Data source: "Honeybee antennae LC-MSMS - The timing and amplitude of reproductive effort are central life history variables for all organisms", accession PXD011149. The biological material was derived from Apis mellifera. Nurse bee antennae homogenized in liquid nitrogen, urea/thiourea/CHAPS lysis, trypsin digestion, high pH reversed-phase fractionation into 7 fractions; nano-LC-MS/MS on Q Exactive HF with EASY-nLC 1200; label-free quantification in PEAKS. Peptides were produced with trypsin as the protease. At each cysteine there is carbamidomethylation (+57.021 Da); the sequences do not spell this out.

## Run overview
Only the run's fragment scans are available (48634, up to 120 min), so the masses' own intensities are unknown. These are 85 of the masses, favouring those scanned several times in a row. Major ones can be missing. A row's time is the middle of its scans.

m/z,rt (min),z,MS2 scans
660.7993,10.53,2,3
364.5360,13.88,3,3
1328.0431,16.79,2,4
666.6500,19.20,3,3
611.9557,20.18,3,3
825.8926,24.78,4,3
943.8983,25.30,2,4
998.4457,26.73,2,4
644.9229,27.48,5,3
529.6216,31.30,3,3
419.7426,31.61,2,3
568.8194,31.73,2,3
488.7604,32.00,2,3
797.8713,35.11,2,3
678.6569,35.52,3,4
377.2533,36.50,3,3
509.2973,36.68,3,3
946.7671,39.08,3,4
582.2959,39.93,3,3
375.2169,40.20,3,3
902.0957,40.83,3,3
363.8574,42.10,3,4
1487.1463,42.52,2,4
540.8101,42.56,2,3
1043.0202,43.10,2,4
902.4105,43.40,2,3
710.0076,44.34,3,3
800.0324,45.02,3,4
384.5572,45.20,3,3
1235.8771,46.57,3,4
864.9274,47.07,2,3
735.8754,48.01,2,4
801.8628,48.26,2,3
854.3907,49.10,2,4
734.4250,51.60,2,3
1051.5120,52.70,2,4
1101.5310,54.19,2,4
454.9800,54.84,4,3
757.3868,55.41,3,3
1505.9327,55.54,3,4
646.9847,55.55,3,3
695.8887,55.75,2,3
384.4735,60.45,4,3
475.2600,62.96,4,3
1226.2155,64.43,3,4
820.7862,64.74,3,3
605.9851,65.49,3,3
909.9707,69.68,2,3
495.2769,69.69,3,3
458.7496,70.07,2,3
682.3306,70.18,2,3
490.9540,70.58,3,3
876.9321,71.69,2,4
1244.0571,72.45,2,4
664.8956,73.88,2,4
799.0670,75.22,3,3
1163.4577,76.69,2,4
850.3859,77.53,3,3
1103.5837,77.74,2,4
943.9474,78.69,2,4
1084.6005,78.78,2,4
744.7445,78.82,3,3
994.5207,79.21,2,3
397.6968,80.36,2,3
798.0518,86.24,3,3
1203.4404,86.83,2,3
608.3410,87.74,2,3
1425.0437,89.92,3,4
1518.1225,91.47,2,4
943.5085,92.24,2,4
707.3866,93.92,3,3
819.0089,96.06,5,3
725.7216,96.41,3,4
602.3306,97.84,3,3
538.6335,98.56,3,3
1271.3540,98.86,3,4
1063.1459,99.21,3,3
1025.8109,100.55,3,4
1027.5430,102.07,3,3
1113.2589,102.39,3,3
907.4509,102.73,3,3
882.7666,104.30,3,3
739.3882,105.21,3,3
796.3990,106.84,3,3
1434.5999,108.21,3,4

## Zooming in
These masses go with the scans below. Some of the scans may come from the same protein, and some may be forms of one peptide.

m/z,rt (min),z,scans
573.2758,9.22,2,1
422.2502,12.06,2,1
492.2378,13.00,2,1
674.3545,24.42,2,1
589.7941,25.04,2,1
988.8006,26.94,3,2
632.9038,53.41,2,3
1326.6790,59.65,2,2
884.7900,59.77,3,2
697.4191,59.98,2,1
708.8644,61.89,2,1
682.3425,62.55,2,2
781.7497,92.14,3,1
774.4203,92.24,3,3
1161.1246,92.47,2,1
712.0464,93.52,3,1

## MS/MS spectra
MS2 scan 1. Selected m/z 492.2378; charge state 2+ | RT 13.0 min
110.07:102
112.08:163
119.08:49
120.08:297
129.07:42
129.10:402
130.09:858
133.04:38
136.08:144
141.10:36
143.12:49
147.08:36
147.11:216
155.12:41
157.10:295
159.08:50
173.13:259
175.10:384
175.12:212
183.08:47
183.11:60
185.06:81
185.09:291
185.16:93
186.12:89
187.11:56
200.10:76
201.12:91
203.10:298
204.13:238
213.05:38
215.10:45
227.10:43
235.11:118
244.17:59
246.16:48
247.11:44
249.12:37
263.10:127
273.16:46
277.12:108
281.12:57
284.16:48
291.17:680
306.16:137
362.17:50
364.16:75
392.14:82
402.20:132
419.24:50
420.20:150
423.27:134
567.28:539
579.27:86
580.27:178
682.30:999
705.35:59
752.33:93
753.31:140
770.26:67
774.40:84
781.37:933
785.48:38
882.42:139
Call: TTVDFESGK [very strong, 99%]
Explained peaks: 682.30 (y6); 781.37 (y7); 130.09 (y1-NH3); 291.17 (y3); 567.28 (y5); 129.10 (y1-H2O); 175.10 (a2); 203.10 (b2); 120.08 (imm F); 185.09 (b2-H2O); 173.13 (internal TV-CO); 204.13 (y2); 147.11 (y1); 882.42 (y8); 402.20 (y4-H2O); 263.10 (internal DF); 235.11 (internal DF-CO); 277.12 (internal FE); 201.12 (internal TV); 186.12 (y2-H2O); 392.14 (internal DFE); 183.11 (internal TV-H2O); 187.11 (y2-NH3); 362.17 (internal VDF); 284.16 (b3-H2O); 273.16 (y3-H2O); 215.10 (internal VD); 249.12 (internal FE-CO)

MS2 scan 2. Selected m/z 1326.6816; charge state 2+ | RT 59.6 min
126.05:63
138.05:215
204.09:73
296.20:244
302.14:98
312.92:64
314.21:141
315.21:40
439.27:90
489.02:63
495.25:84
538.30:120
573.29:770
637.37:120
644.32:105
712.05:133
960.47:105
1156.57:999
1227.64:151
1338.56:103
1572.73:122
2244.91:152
Call: LLSMPVGGGVAVSADAAPVGGTTAPAEEK [weak, 60%] / other [weak, 40%]
Explained peaks: 1156.57 (y12); 573.29 (y5); 296.20 (b3-H2O); 1227.64 (y13); 314.21 (b3); 960.47 (y10); 644.32 (y6)

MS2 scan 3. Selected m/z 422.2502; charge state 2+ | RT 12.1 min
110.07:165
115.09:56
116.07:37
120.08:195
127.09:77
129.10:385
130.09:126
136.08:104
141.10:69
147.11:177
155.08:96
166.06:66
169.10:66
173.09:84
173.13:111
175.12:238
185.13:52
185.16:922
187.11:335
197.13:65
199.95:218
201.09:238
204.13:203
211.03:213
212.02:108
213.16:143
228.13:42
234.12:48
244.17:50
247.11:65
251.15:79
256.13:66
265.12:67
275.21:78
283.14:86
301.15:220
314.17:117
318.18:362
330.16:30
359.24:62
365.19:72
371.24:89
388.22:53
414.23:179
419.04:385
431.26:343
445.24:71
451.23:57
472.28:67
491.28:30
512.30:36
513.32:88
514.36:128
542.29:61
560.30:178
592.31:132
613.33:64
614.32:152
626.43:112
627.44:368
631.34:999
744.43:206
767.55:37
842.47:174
Call: VIAELNGK [very strong, 99%]
Explained peaks: 631.34 (y6); 185.16 (a2); 129.10 (y1-H2O); 318.18 (y3); 431.26 (y4); 187.11 (y2-NH3); 201.09 (internal AE); 301.15 (y3-NH3); 744.43 (y7); 204.13 (y2); 414.23 (y4-NH3); 560.30 (y5); 147.11 (y1); 614.32 (y6-NH3); 213.16 (b2); 130.09 (y1-NH3); 314.17 (internal IAE); 173.09 (internal AE-CO); 613.33 (y6-H2O); 542.29 (y5-H2O); 185.13 (internal IA); 228.13 (internal LN)

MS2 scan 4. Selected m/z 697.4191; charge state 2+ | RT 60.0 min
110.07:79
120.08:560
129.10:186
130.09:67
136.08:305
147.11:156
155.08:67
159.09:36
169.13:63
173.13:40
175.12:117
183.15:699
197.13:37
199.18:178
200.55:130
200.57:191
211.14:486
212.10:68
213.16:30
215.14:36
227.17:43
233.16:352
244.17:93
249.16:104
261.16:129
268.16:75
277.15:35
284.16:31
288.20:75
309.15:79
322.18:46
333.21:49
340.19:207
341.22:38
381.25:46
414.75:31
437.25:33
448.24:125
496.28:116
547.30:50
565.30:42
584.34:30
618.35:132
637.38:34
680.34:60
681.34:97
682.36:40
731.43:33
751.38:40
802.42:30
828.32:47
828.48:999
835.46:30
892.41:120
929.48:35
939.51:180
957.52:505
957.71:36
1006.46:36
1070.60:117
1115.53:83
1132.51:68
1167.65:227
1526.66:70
Call: ILPIEPLAVDSVK [very strong, 99%]
Explained peaks: 828.48 (y8); 957.52 (y9); 1167.65 (y11); 340.19 (internal PIE); 129.10 (y1-H2O); 939.51 (y9-H2O); 199.18 (a2); 147.11 (y1); 618.35 (y6); 448.24 (y4); 1070.60 (y10); 496.28 (internal PLAVD); 130.09 (y1-NH3); 547.30 (y5); 333.21 (y3); 381.25 (internal PLAV); 227.17 (b2); 731.43 (y7); 414.75 (y8^2); 584.34 (y11^2)

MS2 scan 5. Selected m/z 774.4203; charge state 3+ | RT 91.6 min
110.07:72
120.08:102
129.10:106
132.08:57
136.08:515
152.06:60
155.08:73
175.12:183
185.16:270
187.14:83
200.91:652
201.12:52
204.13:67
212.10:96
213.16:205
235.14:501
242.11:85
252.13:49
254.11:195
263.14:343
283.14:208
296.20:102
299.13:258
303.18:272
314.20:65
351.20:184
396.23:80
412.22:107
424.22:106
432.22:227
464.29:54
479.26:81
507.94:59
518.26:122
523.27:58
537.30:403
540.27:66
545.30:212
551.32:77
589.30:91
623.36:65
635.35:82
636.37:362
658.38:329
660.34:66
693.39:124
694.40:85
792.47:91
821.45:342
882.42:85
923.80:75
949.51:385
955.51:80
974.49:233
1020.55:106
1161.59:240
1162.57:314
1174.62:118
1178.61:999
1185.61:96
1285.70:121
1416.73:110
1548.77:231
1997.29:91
Call: IVTITGYPNAIGTAQYLIEQR [very strong, 99%]
Explained peaks: 1178.61 (y10); 136.08 (imm Y); 949.51 (y7); 821.45 (y6); 658.38 (y5); 303.18 (y2); 185.16 (a2); 1161.59 (y10-NH3); 432.22 (y3); 545.30 (y4); 283.14 (internal PNA); 213.16 (b2); 175.12 (y1); 1020.55 (y8); 296.20 (b3-H2O); 396.23 (internal PNAI); 314.20 (b3)

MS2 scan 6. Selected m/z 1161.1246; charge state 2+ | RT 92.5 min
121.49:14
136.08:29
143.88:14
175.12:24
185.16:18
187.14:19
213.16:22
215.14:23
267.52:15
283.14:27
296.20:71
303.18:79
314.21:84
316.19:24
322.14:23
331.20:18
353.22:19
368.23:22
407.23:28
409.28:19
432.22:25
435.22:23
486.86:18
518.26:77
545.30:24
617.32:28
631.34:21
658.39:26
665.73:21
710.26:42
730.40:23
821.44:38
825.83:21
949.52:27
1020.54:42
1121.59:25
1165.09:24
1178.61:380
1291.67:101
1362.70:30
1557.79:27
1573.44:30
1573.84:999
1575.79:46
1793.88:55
The same neutral mass as scan 5, at another charge. Recurring here: scan 5's y2, y3, y4, y5, y6, y7, y8 and y10.
Call: IVTITGYPNAIGTAQYLIEQR [very strong, 99%]
Explained peaks: 1573.84 (y14); 1178.61 (y10); 314.21 (b3); 303.18 (y2); 296.20 (b3-H2O); 1020.54 (y8); 821.44 (y6); 136.08 (imm Y); 949.52 (y7); 283.14 (internal PNA); 658.39 (y5); 432.22 (y3); 1121.59 (y9); 545.30 (y4); 316.19 (internal TIT); 175.12 (y1); 435.22 (internal ITGY); 215.14 (internal TI); 730.40 (b7-H2O); 213.16 (b2); 187.14 (internal TI-CO); 409.28 (b4-H2O); 185.16 (a2)

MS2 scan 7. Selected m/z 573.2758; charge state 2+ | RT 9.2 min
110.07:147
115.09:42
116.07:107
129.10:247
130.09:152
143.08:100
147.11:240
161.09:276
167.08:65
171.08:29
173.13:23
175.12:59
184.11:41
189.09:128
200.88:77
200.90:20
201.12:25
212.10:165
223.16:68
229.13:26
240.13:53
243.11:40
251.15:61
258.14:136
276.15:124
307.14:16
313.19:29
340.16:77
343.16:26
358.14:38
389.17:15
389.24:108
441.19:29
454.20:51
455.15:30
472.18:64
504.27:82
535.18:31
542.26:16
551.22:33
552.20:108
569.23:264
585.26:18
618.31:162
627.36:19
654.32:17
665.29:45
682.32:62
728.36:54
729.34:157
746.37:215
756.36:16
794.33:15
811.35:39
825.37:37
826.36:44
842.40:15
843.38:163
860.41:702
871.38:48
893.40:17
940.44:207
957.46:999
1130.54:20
Call: TSPNQNDIEK [very strong, 99%]
Explained peaks: 957.46 (y8); 860.41 (y7); 161.09 (a2); 569.23 (internal PNQND); 129.10 (y1-H2O); 147.11 (y1); 746.37 (y6); 940.44 (y8-NH3); 212.10 (internal PN); 843.38 (y7-NH3); 618.31 (y5); 729.34 (y6-NH3); 130.09 (y1-NH3); 258.14 (a3); 189.09 (b2); 276.15 (y2); 389.24 (y3); 504.27 (y4); 340.16 (internal PNQ); 472.18 (internal NQND); 682.32 (internal PNQNDI); 728.36 (y6-H2O); 184.11 (internal PN-CO); 243.11 (internal NQ); 358.14 (internal QND); 171.08 (b2-H2O); 343.16 (internal NDI); 842.40 (y7-H2O)

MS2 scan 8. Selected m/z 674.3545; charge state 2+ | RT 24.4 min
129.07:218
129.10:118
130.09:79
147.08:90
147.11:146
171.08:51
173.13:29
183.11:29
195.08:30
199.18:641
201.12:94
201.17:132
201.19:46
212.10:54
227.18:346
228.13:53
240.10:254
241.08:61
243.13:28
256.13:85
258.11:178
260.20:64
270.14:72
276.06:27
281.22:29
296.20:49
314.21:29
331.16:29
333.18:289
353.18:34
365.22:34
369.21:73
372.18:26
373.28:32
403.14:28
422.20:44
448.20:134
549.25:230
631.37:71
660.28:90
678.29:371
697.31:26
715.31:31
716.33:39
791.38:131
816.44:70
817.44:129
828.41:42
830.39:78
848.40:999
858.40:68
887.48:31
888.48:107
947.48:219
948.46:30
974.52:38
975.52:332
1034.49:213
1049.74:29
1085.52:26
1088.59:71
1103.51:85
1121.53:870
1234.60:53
Call: ILSSVGIETDGEK [very strong, 99%]
Explained peaks: 848.40 (y8); 1121.53 (y11); 199.18 (a2); 678.29 (y6); 227.18 (b2); 333.18 (y3); 549.25 (y5); 1034.49 (y10); 147.11 (y1); 448.20 (y4); 791.38 (y7); 129.10 (y1-H2O); 201.12 (internal LS); 660.28 (y6-H2O); 1103.51 (y11-H2O); 130.09 (y1-NH3); 830.39 (y8-H2O); 1234.60 (y12); 296.20 (b3-H2O); 173.13 (internal LS-CO); 314.21 (b3); 183.11 (internal LS-H2O); 331.16 (internal SSVG); 243.13 (internal IE)
Looks chimeric with: EQISAGQEELIK/2 at m/z 672.85, with 258.11 (b2); 260.20 (y2); 373.28 (y3); 816.44 (y7); 887.48 (y8); 974.52 (y9)

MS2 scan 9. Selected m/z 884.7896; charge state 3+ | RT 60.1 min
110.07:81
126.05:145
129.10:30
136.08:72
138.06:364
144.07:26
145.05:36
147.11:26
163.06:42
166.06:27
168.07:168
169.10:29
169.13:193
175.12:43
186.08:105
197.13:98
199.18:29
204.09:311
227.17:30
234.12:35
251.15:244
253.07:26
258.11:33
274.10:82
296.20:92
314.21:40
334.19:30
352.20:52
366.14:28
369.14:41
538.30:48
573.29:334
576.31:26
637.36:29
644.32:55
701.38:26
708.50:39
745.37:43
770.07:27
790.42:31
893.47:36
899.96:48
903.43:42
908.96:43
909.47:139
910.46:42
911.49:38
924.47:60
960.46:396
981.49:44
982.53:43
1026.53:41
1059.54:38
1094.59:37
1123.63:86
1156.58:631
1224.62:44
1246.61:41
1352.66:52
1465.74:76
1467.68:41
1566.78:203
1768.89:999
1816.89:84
Call: LLSMPVGGGVAVSADAAPVGGTTAPAEEK [strong, 90%]
Explained peaks: 1156.58 (y12); 960.46 (y10); 573.29 (y5); 296.20 (b3-H2O); 274.10 (internal SAD); 644.32 (y6); 745.37 (y7); 982.53 (b11); 903.43 (y9); 1467.68 (y16-NH3); 314.21 (b3); 1059.54 (y11); 911.49 (b10); 258.11 (internal ADA); 227.17 (b2); 129.10 (y1-H2O); 199.18 (a2); 147.11 (y1)

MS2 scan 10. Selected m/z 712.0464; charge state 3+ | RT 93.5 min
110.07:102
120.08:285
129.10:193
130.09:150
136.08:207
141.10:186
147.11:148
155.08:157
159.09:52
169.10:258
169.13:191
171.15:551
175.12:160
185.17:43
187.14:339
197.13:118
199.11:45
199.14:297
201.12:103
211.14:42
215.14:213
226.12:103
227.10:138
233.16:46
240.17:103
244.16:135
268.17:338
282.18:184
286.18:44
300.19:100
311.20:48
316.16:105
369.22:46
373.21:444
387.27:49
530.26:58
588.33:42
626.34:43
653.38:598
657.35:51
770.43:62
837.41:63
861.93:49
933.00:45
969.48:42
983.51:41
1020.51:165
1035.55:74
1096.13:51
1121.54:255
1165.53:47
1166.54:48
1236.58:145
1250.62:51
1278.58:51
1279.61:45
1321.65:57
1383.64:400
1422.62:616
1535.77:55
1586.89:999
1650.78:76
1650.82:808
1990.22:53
Call: unknown

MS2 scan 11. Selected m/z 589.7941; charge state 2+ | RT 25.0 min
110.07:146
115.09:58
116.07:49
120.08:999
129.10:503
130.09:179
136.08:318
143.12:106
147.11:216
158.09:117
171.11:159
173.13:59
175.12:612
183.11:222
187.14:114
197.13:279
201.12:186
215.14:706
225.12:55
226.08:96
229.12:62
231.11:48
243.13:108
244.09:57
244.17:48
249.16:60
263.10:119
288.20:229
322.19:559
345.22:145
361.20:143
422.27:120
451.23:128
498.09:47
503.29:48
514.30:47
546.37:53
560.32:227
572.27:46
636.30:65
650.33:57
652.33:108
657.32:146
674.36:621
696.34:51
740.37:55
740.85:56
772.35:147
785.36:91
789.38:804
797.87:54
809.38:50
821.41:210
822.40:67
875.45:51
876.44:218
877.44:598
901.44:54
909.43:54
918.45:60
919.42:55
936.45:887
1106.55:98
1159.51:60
Call: ELFDNGNTIR [very strong, 99%]
Explained peaks: 120.08 (imm F); 936.45 (y8); 789.38 (y7); 215.14 (a2); 674.36 (y6); 175.12 (y1); 288.20 (y2); 560.32 (y5); 772.35 (y7-NH3); 263.10 (internal FD); 158.09 (y1-NH3); 243.13 (b2); 918.45 (y8-H2O); 225.12 (b2-H2O); 919.42 (y8-NH3); 503.29 (y4)

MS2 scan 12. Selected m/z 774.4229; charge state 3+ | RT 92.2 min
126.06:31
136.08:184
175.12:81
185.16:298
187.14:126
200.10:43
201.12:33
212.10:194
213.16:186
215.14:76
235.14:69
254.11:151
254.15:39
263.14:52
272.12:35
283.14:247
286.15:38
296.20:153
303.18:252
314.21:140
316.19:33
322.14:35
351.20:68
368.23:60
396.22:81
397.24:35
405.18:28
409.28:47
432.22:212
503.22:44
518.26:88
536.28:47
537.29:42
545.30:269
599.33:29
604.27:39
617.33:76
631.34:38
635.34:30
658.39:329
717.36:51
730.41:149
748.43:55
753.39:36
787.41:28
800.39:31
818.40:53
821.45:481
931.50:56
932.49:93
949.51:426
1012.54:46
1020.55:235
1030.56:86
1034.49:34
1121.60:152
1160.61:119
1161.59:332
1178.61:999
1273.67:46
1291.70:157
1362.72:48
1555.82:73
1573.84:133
Same precursor as scan 5. Shared peaks include scan 5's y2, y3, y4, y5, y6, y7, y8 and y10.
Call: IVTITGYPNAIGTAQYLIEQR [very strong, 99%]
Explained peaks: 1178.61 (y10); 821.45 (y6); 949.51 (y7); 1161.59 (y10-NH3); 658.39 (y5); 185.16 (a2); 545.30 (y4); 303.18 (y2); 283.14 (internal PNA); 1020.55 (y8); 432.22 (y3); 212.10 (internal PN); 213.16 (b2); 136.08 (imm Y); 1291.70 (y11); 296.20 (b3-H2O); 1121.60 (y9); 730.41 (b7-H2O); 314.21 (b3); 1573.84 (y14); 187.14 (internal TI-CO); 1160.61 (y10-H2O); 932.49 (y7-NH3); 1030.56 (b10); 396.22 (internal PNAI); 175.12 (y1); 215.14 (internal TI); 1555.82 (y14-H2O); 931.50 (y7-H2O); 409.28 (b4-H2O); 1012.54 (b10-H2O); 200.10 (internal AQ); 286.15 (y2-NH3); 322.14 (internal TGY); 201.12 (internal VT); 316.19 (internal TIT); 787.41 (y14^2)

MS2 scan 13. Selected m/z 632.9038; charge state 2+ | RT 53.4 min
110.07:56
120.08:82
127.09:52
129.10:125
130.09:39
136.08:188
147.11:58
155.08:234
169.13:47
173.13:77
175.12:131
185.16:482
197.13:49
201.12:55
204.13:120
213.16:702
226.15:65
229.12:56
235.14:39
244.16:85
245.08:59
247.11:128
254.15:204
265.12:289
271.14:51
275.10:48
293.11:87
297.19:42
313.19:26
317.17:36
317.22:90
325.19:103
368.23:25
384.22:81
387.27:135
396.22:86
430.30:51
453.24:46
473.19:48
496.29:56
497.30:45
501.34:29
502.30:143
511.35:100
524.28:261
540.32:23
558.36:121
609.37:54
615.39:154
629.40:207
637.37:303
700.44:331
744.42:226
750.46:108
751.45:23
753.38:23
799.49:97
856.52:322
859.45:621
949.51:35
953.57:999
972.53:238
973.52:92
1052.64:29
Call: VLVPGVAAGAIIGK [very strong, 99%]
Explained peaks: 953.57 (y11); 213.16 (b2); 185.16 (a2); 700.44 (y8); 856.52 (y10); 155.08 (internal PG); 629.40 (y7); 254.15 (internal VPG); 129.10 (y1-H2O); 558.36 (y6); 204.13 (y2); 325.19 (internal PGVA); 799.49 (y9); 317.22 (y3); 396.22 (internal PGVAA); 147.11 (y1); 127.09 (internal PG-CO); 430.30 (y4); 271.14 (internal AAGA); 197.13 (internal VP); 169.13 (internal VP-CO); 453.24 (internal PGVAAG); 130.09 (y1-NH3); 501.34 (y5); 1052.64 (y12); 313.19 (internal AGAI)

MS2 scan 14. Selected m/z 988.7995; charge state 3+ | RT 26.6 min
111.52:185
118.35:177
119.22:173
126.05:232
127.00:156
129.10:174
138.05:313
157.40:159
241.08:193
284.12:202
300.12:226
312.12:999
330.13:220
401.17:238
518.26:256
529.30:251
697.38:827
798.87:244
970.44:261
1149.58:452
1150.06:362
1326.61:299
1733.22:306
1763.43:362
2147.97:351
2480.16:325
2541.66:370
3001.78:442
Call: no confident match

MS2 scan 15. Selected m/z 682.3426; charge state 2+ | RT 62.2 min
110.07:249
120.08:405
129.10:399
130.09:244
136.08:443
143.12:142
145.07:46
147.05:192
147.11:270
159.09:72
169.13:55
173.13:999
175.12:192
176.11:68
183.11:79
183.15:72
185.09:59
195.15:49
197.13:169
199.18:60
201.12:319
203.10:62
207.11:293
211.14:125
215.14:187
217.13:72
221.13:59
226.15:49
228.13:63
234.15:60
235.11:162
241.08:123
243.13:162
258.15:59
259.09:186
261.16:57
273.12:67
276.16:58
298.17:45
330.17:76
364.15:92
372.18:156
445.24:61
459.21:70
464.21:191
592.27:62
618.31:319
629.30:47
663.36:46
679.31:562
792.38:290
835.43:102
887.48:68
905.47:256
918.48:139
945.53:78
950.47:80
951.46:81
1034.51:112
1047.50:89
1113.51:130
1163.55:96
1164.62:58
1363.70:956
Call: SIEELISQGMEK [very strong, 99%]
Explained peaks: 173.13 (a2); 679.31 (y6); 129.10 (y1-H2O); 201.12 (b2); 792.38 (y7); 147.11 (y1); 905.47 (y8); 130.09 (y1-NH3); 464.21 (y4); 1034.51 (y9); 1163.55 (y10); 183.11 (b2-H2O); 330.17 (b3); 459.21 (b4); 273.12 (internal SQG); 592.27 (y5); 258.15 (y2-H2O); 276.16 (y2)

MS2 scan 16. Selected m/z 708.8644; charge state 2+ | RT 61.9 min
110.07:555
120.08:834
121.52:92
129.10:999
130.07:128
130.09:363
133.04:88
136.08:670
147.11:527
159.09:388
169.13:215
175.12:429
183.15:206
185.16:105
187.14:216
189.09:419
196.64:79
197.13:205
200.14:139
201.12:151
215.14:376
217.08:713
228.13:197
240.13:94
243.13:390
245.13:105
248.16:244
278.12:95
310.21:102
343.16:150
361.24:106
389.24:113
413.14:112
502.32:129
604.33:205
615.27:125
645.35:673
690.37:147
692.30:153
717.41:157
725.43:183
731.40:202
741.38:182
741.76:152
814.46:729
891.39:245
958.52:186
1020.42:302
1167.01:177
Call: SELENLNDILEK [very strong, 99%]
Explained peaks: 129.10 (y1-H2O); 217.08 (b2); 147.11 (y1); 189.09 (a2); 130.09 (y1-NH3); 731.40 (y6); 958.52 (y8); 502.32 (y4); 389.24 (y3)

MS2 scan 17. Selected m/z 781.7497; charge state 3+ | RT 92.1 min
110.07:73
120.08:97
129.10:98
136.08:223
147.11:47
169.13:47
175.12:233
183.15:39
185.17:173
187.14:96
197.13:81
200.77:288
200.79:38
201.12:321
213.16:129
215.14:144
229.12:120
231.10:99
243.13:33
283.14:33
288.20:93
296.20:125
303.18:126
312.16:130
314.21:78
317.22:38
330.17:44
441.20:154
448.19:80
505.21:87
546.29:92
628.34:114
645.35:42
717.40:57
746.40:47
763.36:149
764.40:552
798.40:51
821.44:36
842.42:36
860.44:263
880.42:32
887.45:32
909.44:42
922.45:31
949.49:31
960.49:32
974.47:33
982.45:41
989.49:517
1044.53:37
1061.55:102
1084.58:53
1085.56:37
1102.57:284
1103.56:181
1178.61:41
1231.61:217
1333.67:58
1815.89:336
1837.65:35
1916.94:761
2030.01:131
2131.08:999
Call: no confident match

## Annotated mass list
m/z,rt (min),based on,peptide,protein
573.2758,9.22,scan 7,TSPNQNDIEK,Large ribosomal subunit protein P2 (A0A7M7G7A1)
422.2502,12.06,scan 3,VIAELNGK,Large ribosomal subunit protein P2 (A0A7M7G7A1)
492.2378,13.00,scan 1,TTVDFESGK,RNA-binding protein Nova-1 isoform X1 (A0A7M7GAQ2)
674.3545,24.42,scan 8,ILSSVGIETDGEK,Large ribosomal subunit protein P2 (A0A7M7G7A1)
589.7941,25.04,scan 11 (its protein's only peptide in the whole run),ELFDNGNTIR,Protein bark beetle (A0A7M7L8W3) (rests on one peptide)
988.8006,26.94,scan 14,no label,-
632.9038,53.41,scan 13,VLVPGVAAGAIIGK,RNA-binding protein Nova-1 isoform X1 (A0A7M7GAQ2)
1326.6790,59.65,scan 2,LLSMPVGGGVAVSADAAPVGGTTAPAEEK (uncertain),"Large ribosomal subunit protein P2 (A0A7M7G7A1), if the peptide is right"
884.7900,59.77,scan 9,LLSMPVGGGVAVSADAAPVGGTTAPAEEK,Large ribosomal subunit protein P2 (A0A7M7G7A1)
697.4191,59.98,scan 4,ILPIEPLAVDSVK,JHBP-1
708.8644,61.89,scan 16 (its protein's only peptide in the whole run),SELENLNDILEK,Leucine-rich repeat-containing protein DDB_G0290503 (A0A7M7SSA8) (rests on one peptide)
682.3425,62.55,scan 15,SIEELISQGMEK,Large ribosomal subunit protein P2 (A0A7M7G7A1)
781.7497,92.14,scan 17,no label,-
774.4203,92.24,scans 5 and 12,IVTITGYPNAIGTAQYLIEQR,RNA-binding protein Nova-1 isoform X1 (A0A7M7GAQ2)
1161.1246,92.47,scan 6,IVTITGYPNAIGTAQYLIEQR,RNA-binding protein Nova-1 isoform X1 (A0A7M7GAQ2)
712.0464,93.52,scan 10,no label,-

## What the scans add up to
- Scans 1, 5, 6, 12 and 13: 3 peptides of RNA-binding protein Nova-1 isoform X1 (410165, A0A7M7GAQ2). These scans cover residues 49-62, 125-133 and 475-495 of its 514 residues.
- Scans 3, 7, 8, 9 and 15: 5 peptides of Large ribosomal subunit protein P2 (725884, A0A7M7G7A1). These scans cover residues 16-38 and 42-90 of its 114 residues. Scan 2 may belong here too.